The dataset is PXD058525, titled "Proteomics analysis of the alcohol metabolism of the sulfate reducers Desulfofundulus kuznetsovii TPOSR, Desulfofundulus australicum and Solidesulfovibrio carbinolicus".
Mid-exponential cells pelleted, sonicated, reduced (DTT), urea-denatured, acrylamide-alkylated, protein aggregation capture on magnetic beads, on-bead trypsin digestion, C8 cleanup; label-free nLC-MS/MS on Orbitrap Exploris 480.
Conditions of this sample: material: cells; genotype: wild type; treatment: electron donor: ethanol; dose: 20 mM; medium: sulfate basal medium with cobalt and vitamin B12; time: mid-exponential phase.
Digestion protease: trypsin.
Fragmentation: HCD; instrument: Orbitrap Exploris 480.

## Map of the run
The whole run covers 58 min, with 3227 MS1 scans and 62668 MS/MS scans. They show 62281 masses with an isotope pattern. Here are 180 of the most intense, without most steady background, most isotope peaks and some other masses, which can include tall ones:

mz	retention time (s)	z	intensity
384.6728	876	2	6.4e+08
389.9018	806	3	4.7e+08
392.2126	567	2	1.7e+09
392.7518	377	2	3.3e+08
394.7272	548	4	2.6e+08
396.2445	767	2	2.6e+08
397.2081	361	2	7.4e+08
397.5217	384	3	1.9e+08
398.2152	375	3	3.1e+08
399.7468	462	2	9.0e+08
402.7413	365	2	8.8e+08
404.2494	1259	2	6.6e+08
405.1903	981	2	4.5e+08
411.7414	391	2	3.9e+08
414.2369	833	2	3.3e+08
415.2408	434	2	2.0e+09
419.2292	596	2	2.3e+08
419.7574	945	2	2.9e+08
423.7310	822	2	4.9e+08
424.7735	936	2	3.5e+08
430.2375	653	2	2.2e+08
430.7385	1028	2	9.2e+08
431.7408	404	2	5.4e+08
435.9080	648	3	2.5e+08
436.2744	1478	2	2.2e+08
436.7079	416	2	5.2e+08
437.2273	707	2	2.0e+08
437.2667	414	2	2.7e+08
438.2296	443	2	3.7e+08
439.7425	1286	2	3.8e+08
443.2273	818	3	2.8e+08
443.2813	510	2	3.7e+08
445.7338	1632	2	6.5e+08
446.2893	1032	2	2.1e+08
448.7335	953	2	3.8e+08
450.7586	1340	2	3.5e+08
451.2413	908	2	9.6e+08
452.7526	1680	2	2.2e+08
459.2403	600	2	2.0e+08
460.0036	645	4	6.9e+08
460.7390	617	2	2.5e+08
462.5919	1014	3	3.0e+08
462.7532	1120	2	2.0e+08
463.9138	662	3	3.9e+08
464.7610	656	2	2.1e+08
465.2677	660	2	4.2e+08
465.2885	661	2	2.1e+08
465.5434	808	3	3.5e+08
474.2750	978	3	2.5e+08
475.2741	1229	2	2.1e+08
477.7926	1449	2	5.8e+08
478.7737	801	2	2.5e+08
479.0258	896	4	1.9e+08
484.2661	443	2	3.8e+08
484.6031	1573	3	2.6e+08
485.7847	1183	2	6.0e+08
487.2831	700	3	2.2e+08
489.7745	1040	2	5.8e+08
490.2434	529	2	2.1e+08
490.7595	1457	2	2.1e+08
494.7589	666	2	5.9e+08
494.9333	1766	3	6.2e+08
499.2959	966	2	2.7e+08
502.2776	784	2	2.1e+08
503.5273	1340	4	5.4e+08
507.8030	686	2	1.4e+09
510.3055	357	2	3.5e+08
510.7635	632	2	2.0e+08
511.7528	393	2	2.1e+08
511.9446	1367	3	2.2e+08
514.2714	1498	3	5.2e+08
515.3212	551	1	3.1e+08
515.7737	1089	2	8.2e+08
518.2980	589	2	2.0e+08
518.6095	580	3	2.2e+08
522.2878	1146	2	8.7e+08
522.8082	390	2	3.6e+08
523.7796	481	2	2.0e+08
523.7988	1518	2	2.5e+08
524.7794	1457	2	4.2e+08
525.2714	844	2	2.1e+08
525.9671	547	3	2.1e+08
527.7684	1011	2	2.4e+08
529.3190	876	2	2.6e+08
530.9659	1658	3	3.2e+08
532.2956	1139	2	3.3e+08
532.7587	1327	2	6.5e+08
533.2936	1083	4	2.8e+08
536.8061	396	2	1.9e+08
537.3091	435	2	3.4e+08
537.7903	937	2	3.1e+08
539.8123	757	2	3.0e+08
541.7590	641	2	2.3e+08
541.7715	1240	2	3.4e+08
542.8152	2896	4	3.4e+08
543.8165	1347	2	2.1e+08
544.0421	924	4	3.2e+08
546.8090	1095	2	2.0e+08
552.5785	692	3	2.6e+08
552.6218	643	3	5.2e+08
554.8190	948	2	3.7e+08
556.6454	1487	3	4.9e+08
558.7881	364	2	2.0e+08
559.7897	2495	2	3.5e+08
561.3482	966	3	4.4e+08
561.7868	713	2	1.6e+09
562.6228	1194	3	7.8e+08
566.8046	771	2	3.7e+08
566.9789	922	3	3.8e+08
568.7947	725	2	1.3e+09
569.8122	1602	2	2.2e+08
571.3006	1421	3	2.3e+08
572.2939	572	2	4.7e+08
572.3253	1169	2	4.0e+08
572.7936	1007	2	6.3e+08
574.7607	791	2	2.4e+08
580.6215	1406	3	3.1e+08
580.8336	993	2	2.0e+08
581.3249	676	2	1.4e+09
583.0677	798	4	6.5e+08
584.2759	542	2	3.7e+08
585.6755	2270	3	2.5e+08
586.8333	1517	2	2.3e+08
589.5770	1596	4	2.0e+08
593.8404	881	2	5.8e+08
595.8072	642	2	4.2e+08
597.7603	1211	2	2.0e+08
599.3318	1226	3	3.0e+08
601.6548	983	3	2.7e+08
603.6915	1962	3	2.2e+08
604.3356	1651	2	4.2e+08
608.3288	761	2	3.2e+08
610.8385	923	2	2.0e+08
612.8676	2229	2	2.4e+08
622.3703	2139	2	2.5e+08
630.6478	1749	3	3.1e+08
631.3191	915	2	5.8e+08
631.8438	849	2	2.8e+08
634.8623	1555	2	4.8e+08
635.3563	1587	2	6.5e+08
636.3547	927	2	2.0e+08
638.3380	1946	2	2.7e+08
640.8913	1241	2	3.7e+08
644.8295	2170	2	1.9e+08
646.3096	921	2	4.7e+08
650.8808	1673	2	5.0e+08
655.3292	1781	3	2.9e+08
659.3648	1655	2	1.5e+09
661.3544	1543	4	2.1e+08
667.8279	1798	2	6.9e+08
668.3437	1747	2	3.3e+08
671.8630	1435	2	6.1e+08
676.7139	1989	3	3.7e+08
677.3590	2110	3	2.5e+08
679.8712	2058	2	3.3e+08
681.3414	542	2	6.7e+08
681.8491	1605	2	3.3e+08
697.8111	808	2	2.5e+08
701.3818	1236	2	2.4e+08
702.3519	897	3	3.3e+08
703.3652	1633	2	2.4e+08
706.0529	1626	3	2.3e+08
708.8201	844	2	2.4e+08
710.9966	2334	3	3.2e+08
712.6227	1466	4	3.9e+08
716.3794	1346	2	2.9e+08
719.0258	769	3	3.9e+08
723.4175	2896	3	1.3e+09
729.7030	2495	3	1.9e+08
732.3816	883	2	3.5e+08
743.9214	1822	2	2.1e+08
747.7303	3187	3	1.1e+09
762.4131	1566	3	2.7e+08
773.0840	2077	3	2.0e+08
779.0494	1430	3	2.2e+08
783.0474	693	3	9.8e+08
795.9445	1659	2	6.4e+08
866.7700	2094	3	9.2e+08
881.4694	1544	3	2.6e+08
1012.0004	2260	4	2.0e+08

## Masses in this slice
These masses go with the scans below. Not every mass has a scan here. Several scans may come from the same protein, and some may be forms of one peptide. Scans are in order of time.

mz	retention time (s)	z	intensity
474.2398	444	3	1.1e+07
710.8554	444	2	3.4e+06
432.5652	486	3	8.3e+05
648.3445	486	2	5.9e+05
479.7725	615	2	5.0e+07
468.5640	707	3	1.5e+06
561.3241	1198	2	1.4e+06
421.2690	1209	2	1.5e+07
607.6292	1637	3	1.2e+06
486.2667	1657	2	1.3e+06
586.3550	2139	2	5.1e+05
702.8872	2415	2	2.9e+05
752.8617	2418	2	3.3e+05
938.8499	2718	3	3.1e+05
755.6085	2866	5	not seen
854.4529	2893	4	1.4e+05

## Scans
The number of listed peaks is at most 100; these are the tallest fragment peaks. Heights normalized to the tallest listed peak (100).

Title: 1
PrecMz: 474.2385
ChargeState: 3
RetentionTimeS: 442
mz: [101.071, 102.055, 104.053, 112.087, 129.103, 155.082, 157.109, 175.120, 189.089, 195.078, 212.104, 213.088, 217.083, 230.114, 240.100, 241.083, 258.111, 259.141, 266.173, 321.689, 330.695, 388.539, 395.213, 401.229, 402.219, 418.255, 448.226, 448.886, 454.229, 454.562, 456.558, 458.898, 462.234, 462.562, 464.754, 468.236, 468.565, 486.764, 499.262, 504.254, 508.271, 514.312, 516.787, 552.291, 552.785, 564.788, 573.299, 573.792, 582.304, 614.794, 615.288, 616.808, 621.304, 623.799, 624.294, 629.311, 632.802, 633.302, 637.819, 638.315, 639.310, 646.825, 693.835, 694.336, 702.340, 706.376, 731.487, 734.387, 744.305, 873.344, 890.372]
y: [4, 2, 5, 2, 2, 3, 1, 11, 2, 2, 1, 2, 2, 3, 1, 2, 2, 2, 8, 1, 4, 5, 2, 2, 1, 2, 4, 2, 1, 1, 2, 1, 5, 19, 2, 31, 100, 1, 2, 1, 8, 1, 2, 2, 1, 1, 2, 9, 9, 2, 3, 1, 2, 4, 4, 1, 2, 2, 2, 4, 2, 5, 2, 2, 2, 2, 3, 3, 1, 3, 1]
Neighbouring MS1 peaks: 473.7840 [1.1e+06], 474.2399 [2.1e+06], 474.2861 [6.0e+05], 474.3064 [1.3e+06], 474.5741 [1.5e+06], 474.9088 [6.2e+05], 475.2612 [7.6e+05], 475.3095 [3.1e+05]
Peak assignments:
a1	101.071
E immonium	102.055
M immonium	104.053
R-NH3 immonium	112.087
y1-H2O	157.109
y1	175.120
a2	230.114
b2-H2O	240.100
b2-NH3	241.083
b2	258.111
y4++	266.173
y5-H2O++	321.689
y5++	330.695
y9+++	388.539
y6++	395.213
y3-NH3	401.229
y3	418.255
y7-NH3++	464.754
parent-H2O+++	468.236
parent-NH3+++	468.565
y8-NH3++	508.271
y4-NH3	514.312
y8++	516.787
y9-H2O++	573.299
y9-NH3++	573.792
y9++	582.304
b10-H2O++	614.794
b10-NH3++	615.288
b10++	623.799
y10-H2O++	637.819
y10-NH3++	638.315
y10++	646.825
b6-NH3	744.305
b7-NH3	873.344
b7	890.372
Peptide: QEMSREELSRR
Confidence: 99%
Next best: none close

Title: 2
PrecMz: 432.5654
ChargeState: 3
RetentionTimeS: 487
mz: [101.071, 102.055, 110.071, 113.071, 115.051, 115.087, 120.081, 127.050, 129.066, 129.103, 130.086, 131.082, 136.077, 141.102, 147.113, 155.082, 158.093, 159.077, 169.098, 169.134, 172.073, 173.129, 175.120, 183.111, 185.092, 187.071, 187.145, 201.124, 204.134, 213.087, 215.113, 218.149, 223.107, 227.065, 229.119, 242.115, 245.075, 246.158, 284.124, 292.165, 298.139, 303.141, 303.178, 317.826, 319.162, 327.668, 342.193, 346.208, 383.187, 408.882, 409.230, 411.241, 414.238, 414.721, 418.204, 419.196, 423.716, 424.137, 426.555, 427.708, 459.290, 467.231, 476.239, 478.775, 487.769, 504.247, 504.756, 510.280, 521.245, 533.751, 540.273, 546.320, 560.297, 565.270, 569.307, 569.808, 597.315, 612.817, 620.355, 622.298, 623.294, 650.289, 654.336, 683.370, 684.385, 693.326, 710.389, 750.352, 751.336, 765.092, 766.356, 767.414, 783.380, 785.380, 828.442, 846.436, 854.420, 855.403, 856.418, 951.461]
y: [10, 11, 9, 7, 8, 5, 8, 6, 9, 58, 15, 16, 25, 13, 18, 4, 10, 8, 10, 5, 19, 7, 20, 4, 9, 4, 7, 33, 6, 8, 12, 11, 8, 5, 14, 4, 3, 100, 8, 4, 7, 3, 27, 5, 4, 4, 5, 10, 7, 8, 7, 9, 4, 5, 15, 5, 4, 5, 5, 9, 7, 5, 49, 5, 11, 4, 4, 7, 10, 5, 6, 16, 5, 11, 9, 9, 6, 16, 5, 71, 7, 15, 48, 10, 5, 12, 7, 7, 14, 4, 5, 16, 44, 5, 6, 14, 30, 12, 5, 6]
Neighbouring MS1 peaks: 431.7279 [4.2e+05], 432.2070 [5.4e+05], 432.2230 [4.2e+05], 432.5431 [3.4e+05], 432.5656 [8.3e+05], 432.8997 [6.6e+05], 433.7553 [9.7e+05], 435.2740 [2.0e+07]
Peak assignments:
H immonium	110.071
y1-H2O	129.103
y1-NH3	130.086
a2	131.082
Y immonium	136.077
y1	147.113
b2	159.077
y2-NH3	201.124
y2	218.149
y7++	342.193
y4	346.208
y11+++	408.882
y8-H2O++	414.721
b7++	419.196
parent-H2O+++	426.555
y5	459.290
b8-NH3++	467.231
y9++	487.769
b9++	504.247
y6	546.320
y10-H2O++	560.297
y10++	569.307
y10++ isotope	569.808
y11++	612.817
y7	683.370
b6	750.352
y8-H2O	828.442
y8	846.436
Peptide: ASYKYHSLGAAK
Confidence: 99%
Next best: none close

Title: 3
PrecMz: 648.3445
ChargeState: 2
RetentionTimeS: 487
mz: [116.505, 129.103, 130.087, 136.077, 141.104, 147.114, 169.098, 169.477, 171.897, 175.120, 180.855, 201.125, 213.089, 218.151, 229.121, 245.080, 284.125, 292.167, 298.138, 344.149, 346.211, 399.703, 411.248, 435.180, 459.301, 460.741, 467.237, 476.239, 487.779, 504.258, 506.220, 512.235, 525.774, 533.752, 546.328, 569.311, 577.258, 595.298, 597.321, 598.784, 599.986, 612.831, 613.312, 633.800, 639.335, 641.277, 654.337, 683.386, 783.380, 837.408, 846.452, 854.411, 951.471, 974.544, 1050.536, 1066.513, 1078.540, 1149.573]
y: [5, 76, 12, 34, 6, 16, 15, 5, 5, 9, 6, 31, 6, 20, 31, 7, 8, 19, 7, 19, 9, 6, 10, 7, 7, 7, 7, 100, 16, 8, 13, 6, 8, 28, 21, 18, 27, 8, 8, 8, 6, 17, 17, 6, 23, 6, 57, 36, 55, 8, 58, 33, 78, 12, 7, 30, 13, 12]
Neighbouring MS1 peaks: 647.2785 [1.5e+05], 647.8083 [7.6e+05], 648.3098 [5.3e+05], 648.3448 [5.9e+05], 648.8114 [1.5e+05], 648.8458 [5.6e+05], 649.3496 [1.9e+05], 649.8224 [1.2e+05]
The same neutral mass as scan 2, in a different charge state and at about the same time. Shared peaks include that scan's y4, y5, y6, y7, y8, y9++, y10++ and y11++.
Peak assignments:
y1-H2O	129.103
y1-NH3	130.087
Y immonium	136.077
y1	147.114
y2-NH3	201.125
y2	218.151
y4	346.211
y5	459.301
b8-NH3++	467.237
y9++	487.779
b9++	504.258
y6	546.328
y10++	569.311
b5-H2O	595.298
y11++	612.831
b5	613.312
parent-H2O++	639.335
y7	683.386
y8	846.452
y9	974.544
b10	1078.540
b11	1149.573
Peptide: ASYKYHSLGAAK
Confidence: 99%
Next best: none close
Further peaks fit a co-eluting peptide: VEDPAEGGEHVR (2+, m/z 647.81): y1 175.120, b2 229.121, b3 344.149, y3 411.248, b5 512.235, y6 654.337, y7 783.380, y9 951.471

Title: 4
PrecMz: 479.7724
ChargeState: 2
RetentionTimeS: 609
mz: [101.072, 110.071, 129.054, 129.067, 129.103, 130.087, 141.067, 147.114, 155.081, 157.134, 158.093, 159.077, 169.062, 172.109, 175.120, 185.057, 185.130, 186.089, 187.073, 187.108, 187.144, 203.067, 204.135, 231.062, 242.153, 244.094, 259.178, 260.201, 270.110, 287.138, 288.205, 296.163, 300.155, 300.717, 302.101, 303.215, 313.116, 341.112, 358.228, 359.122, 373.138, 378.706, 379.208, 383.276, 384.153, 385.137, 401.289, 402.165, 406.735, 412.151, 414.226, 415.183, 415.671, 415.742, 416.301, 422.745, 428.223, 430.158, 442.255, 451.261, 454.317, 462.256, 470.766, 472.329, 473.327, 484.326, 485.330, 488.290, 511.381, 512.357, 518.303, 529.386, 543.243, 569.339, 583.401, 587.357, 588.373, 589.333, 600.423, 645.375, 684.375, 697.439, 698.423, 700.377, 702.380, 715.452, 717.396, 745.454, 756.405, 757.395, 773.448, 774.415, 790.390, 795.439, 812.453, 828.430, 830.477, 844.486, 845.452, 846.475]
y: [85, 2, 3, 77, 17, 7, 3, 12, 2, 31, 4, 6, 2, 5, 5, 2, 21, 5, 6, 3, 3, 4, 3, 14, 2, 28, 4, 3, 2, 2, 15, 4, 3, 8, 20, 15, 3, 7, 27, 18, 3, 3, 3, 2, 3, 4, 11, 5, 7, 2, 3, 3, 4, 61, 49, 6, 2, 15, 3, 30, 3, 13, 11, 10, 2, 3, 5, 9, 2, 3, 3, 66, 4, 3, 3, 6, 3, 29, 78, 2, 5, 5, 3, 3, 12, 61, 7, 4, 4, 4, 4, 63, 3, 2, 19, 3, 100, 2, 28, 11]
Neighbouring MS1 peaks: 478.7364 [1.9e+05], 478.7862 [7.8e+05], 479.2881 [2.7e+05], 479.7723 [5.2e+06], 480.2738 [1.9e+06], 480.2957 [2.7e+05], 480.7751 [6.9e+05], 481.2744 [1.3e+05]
Peak assignments:
a2	101.072
b2	129.067
y1-H2O	129.103
y1-NH3	130.087
y1	147.114
int(AI-CO)	157.134
int(AD-CO)	159.077
int(AI)	185.130
int(AD)	187.073
int(DD-CO)	203.067
int(DD)	231.062
b3	244.094
int(DAI)	300.155
y5++	300.717
int(ADD)	302.101
y2	303.215
b4-H2O	341.112
y6++	358.228
b4	359.122
int(ADDA)	373.138
int(ILR)	383.276
a5	402.165
y7-H2O++	406.735
b5-H2O	412.151
int(DDAI)	415.183
y7++	415.742
y3	416.301
b5	430.158
y8-H2O++	442.255
y8++	451.261
int(AILR)	454.317
parent-H2O++	470.766
y4-NH3	512.357
y4	529.386
b6	543.243
y5-NH3	583.401
y5	600.423
y6-H2O	697.439
y6-NH3	698.423
y6	715.452
y7	830.477
Peptide: GADDAILRK
Confidence: 99%
Next best: none close

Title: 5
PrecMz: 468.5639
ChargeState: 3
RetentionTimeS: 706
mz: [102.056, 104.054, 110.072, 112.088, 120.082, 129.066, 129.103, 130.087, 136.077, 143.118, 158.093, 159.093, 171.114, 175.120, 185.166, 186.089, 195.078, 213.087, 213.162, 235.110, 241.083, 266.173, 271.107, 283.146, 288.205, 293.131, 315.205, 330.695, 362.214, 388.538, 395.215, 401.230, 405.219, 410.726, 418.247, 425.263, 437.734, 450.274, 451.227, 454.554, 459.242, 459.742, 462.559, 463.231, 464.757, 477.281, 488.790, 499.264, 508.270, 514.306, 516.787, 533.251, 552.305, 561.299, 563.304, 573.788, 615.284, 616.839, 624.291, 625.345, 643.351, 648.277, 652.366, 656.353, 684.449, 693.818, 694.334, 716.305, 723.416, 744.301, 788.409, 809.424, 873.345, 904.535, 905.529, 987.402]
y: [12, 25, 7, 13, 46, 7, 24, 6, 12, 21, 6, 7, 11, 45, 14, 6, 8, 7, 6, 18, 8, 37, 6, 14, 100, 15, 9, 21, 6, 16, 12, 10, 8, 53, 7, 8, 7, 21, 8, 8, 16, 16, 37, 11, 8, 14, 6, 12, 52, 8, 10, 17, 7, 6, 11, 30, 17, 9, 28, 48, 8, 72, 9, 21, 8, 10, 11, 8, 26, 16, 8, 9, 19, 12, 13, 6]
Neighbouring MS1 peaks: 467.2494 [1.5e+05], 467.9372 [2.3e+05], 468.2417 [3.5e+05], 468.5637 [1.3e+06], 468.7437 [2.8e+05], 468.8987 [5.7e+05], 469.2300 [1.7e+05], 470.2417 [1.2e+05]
Relative to scan 1, the neutral mass is about 17.02 Da lighter. Recurring here: that scan's y1, y4++, y5++, y6++, y8++ and y9+++. Shifted by that mass, divided by the ion's charge: that scan's b2 to 241.083, b7 to 873.345, b10++ to 615.284.
Peak assignments:
E immonium	102.056
M immonium	104.054
R-NH3 immonium	112.088
y1-NH3	158.093
y1	175.120
a2	213.087
b2	241.083
y4++	266.173
y5++	330.695
y9+++	388.538
y6++	395.215
y3-NH3	401.230
parent-H2O+++	462.559
y7-NH3++	464.757
y8-NH3++	508.270
y4-NH3	514.306
y8++	516.787
y9-NH3++	573.788
b10++	615.284
y5-NH3	643.351
a6	716.305
b6	744.301
b7	873.345
Peptide: (-17.03)-QEMSREELSRR
Confidence: 99%
Next best: none close

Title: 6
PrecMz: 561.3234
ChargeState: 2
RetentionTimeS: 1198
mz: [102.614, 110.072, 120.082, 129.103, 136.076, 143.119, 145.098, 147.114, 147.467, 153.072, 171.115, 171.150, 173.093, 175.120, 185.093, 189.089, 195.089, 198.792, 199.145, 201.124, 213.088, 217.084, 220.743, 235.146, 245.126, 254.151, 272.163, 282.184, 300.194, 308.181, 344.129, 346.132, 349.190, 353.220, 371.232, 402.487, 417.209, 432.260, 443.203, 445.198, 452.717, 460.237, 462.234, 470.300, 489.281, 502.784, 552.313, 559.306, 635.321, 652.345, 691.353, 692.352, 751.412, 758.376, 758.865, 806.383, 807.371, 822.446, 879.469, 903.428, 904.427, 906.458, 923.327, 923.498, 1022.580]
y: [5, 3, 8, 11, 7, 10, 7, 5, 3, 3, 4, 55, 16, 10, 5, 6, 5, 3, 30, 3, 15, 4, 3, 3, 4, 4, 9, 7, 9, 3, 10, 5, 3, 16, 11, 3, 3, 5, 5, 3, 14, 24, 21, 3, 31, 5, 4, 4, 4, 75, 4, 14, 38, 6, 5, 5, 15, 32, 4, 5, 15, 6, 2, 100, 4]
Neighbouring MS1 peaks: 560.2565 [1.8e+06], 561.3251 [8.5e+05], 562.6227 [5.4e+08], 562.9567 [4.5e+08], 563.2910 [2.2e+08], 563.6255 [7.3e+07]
Peak assignments:
Y immonium	136.076
int(AV-CO)	143.119
int(TA-CO)	145.098
int(AV)	171.115
a2	171.150
int(TA)	173.093
y1	175.120
b2	199.145
int(VT)	201.124
y2-NH3	245.126
int(VTA-H2O)	254.151
int(VTA)	272.163
b3-H2O	282.184
b3	300.194
b4-H2O	353.220
b4	371.232
y4	432.260
b5	470.300
y5	489.281
y10-H2O++	502.784
parent-H2O++	552.313
y6-NH3	635.321
y6	652.345
y7	751.412
y8	822.446
y9	923.498
Peptide: VVTAVYGGLSR
Confidence: 99%
Next best: none close

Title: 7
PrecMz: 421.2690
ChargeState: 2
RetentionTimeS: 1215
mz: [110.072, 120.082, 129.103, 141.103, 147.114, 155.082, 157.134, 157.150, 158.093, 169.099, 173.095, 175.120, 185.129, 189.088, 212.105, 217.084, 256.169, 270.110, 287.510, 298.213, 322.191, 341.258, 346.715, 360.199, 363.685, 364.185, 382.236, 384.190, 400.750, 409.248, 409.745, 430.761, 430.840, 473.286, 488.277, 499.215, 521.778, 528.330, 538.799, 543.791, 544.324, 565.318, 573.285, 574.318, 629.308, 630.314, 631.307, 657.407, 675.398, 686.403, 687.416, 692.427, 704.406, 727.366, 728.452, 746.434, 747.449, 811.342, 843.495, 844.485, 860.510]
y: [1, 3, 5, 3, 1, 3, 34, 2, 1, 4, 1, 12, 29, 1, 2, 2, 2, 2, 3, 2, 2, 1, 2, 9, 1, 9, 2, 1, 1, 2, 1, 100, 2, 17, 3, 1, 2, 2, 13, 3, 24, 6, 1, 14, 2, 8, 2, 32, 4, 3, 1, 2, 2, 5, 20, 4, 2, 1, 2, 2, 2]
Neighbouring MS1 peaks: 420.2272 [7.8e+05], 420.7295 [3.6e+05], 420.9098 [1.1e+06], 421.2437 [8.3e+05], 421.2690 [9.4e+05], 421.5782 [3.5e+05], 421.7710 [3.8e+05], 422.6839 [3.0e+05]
Peak assignments:
a2	157.134
y1-NH3	158.093
y1	175.120
b2	185.129
int(ALA)	256.169
b3	298.213
y3	360.199
y4	473.286
y5	544.324
y6	657.407
y7	728.452
Peptide: IALALGQR
Confidence: 99%
Next best: none close

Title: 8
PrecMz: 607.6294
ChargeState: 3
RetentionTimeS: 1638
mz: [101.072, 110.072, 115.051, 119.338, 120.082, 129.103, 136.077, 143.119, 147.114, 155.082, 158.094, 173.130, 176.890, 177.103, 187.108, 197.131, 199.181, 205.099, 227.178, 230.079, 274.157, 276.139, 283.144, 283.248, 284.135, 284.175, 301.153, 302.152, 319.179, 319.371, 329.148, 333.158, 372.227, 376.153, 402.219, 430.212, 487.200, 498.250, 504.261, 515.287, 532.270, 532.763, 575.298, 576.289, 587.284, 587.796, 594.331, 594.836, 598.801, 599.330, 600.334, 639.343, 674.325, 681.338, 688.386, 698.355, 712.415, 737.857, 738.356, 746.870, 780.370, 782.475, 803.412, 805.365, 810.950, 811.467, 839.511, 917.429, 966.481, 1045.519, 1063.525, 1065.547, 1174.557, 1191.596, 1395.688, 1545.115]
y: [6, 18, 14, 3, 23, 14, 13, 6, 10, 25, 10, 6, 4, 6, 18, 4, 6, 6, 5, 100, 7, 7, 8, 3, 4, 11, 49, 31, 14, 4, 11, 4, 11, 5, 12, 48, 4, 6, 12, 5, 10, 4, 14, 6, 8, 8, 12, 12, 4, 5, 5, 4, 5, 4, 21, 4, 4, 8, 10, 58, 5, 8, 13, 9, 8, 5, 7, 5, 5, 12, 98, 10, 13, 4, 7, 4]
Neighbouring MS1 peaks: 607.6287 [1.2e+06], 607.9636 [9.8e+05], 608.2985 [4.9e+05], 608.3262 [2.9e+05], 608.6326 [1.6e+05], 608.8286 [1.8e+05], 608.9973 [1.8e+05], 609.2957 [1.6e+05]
Peak assignments:
Q immonium	101.072
H immonium	110.072
b2	115.051
F immonium	120.082
y1-H2O	129.103
Y immonium	136.077
y1	147.114
int(PG)	155.082
int(GF-CO)	177.103
int(VP)	197.131
int(GF)	205.099
b3	230.079
int(FQ)	276.139
y2	284.175
a4	301.153
int(PGF)	302.152
b4	329.148
int(GFQ)	333.158
int(PYD)	376.153
y3-NH3	430.212
y4	504.261
y9++	532.270
y5	575.298
y6	688.386
y13-H2O++	737.857
y13-NH3++	738.356
y13++	746.870
y7	803.412
y8	966.481
y9-H2O	1045.519
y9	1063.525
y10-NH3	1174.557
y10	1191.596
y12	1395.688
Peptide: GGDVPGFQPYDLAGYHK
Confidence: 99%
Next best: none close

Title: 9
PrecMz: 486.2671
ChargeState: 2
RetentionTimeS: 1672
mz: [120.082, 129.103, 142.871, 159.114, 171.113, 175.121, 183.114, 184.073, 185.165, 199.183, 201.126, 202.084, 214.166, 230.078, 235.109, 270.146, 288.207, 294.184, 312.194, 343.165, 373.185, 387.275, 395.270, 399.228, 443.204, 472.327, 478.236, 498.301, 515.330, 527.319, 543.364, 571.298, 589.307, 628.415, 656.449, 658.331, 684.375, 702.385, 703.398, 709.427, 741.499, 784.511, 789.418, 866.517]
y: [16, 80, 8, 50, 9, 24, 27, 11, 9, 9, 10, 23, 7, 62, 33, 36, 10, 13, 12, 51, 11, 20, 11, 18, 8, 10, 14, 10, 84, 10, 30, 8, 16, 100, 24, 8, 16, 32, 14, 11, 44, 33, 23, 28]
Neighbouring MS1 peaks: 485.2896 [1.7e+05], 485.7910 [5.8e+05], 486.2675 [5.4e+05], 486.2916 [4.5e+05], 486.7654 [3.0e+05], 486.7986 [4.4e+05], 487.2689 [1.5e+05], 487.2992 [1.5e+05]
Peak assignments: nothing assigned
Peptide: unknown

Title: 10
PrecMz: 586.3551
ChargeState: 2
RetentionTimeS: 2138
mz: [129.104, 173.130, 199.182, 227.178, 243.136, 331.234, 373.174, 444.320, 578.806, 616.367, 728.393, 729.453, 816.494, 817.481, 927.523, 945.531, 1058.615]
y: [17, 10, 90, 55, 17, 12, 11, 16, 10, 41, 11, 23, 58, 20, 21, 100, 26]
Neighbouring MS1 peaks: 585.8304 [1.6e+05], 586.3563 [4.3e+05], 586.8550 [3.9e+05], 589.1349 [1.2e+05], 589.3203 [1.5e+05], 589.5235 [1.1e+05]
Peak assignments:
y1-H2O	129.104
a2	199.182
b2	227.178
int(LE)	243.136
y3	331.234
int(SLGD)	373.174
y4	444.320
y6	616.367
b7	728.393
y7	729.453
y8	816.494
y9-H2O	927.523
y9	945.531
y10	1058.615
Peptide: ILESLGDLLAK
Confidence: 99%
Next best: none close

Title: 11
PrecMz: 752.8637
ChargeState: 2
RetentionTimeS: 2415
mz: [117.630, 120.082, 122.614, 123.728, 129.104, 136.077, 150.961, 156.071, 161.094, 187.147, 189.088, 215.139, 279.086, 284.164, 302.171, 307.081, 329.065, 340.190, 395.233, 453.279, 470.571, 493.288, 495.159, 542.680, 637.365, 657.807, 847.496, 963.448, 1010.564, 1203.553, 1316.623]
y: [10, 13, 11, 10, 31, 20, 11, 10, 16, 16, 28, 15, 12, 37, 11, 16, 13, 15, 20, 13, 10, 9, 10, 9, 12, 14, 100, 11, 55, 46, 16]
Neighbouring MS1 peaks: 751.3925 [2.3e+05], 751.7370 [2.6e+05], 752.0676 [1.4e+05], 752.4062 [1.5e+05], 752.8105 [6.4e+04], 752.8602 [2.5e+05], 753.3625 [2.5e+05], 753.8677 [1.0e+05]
Peak assignments: nothing assigned
Peptide: unassigned

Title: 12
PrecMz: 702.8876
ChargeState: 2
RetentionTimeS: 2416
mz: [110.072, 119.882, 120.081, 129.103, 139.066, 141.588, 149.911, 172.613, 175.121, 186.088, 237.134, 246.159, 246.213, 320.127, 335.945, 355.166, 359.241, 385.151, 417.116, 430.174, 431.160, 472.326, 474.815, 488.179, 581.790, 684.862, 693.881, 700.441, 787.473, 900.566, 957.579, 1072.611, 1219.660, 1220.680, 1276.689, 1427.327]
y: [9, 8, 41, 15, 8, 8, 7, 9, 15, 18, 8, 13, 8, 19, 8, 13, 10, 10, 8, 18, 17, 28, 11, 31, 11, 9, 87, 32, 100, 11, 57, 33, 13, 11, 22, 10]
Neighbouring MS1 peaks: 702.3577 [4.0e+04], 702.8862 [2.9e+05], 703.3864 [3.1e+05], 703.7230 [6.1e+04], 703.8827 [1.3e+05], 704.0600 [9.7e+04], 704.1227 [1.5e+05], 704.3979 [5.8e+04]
Peak assignments:
F immonium	120.081
y1	175.121
b2	186.088
y2	246.159
int(GFD)	320.127
y3	359.241
b4-H2O	430.174
b4-NH3	431.160
y4	472.326
b5-NH3	488.179
parent-H2O++	693.881
y6	700.441
y7	787.473
y8	900.566
y9	957.579
y10	1072.611
y11	1219.660
y12	1276.689
Peptide: QGFDGLSLDLLAR
Confidence: 90%
Next best: none close

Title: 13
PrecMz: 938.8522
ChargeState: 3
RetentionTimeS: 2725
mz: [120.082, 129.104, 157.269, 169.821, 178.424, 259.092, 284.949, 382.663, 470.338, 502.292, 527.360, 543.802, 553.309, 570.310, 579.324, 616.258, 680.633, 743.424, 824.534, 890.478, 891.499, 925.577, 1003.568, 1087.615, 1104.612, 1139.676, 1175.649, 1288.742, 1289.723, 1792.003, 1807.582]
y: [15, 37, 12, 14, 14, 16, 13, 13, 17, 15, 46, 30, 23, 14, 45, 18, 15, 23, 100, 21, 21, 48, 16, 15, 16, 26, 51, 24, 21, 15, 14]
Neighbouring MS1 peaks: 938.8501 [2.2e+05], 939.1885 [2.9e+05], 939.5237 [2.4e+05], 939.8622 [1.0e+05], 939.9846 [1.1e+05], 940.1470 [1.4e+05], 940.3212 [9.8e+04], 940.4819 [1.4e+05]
Peak assignments:
F immonium	120.082
y1-H2O	129.104
y4	470.338
b9++	502.292
y5	527.360
b10-H2O++	543.802
b11-H2O++	579.324
b7	743.424
y8	824.534
b8	890.478
y9	925.577
b9	1003.568
b10	1104.612
y11	1139.676
b11	1175.649
b12	1288.742
Peptide: RTGLSVEFLTALEEEDVTPSIGPLLK
Confidence: 90%
Next best: none close

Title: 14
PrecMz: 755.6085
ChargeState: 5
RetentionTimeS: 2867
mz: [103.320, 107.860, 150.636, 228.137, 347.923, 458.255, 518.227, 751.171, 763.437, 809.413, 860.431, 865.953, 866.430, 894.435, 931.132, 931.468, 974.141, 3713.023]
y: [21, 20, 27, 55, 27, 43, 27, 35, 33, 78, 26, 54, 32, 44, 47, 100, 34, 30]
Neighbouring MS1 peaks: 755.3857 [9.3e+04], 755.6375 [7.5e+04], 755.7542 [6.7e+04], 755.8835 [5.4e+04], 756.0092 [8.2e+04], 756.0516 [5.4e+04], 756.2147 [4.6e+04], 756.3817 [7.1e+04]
Peak assignments: nothing assigned
Peptide: no reliable match

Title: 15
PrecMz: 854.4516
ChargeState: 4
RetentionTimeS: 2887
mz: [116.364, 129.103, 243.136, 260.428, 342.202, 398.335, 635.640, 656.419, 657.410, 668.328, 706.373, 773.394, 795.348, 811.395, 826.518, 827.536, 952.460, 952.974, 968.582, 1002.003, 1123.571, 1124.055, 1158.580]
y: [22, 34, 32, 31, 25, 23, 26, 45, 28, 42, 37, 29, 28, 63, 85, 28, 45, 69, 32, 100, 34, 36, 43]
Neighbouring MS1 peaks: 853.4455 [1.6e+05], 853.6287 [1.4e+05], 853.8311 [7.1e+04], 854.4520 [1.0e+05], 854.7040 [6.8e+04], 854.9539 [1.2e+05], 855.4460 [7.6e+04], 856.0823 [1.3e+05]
Peak assignments:
int(LE)	243.136
int(VLE)	342.202
y6	656.419
b18+++	668.328
b14++	811.395
y8	826.518
b17++	952.460
y10	968.582
b18++	1002.003
b21++	1158.580
Peptide: RADLFVFPSRDEGMPNAVLEAMAAGLPVIATR
Confidence: 60%
Next best: something unlisted (40%)

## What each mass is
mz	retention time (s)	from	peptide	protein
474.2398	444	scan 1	QEMSREELSRR	XRE family transcriptional regulator (A0A4V0YQS9)
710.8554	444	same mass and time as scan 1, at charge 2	QEMSREELSRR	XRE family transcriptional regulator (A0A4V0YQS9)
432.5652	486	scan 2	ASYKYHSLGAAK	XRE family transcriptional regulator (A0A4V0YQS9)
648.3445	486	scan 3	ASYKYHSLGAAK	XRE family transcriptional regulator (A0A4V0YQS9)
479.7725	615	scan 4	GADDAILRK	XRE family transcriptional regulator (A0A4V0YQS9)
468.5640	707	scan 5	(-17.03)-QEMSREELSRR	XRE family transcriptional regulator (A0A4V0YQS9)
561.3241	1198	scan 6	VVTAVYGGLSR	Glycosyltransferase family 4 protein (A0A4V0YQE6)
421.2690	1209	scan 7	IALALGQR	XRE family transcriptional regulator (A0A4V0YQS9)
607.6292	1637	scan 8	GGDVPGFQPYDLAGYHK	Glycosyltransferase family 4 protein (A0A4V0YQE6)
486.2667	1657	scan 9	unknown	-
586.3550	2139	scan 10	ILESLGDLLAK	TetR/AcrR family transcriptional regulator (A0A4P6HLQ0)
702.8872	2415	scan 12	QGFDGLSLDLLAR	TetR/AcrR family transcriptional regulator (A0A4P6HLQ0)
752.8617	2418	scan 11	unknown	-
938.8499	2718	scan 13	RTGLSVEFLTALEEEDVTPSIGPLLK	XRE family transcriptional regulator (A0A4V0YQS9)
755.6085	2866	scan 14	unknown	-
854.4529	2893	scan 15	RADLFVFPSRDEGMPNAVLEAMAAGLPVIATR (uncertain)	Glycosyltransferase family 4 protein (A0A4V0YQE6), if the peptide is right

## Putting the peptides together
- Scans 1, 2, 3, 4, 5, 7 and 13: 5 peptides of XRE family transcriptional regulator (C3Y92_09040, A0A4V0YQS9, Solidesulfovibrio carbinolicus). These scans cover residues 17-60, 82-90 and 96-107 of its 192 residues.
- Scans 6 and 8: 2 peptides of Glycosyltransferase family 4 protein (C3Y92_01750, A0A4V0YQE6, Solidesulfovibrio carbinolicus). These scans cover residues 71-81 and 160-176 of its 415 residues. Scan 15 may belong here too.
- Scans 10 and 12: 2 peptides of TetR/AcrR family transcriptional regulator (C3Y92_12175, A0A4P6HLQ0, Solidesulfovibrio carbinolicus). These scans cover residues 19-42 of its 212 residues.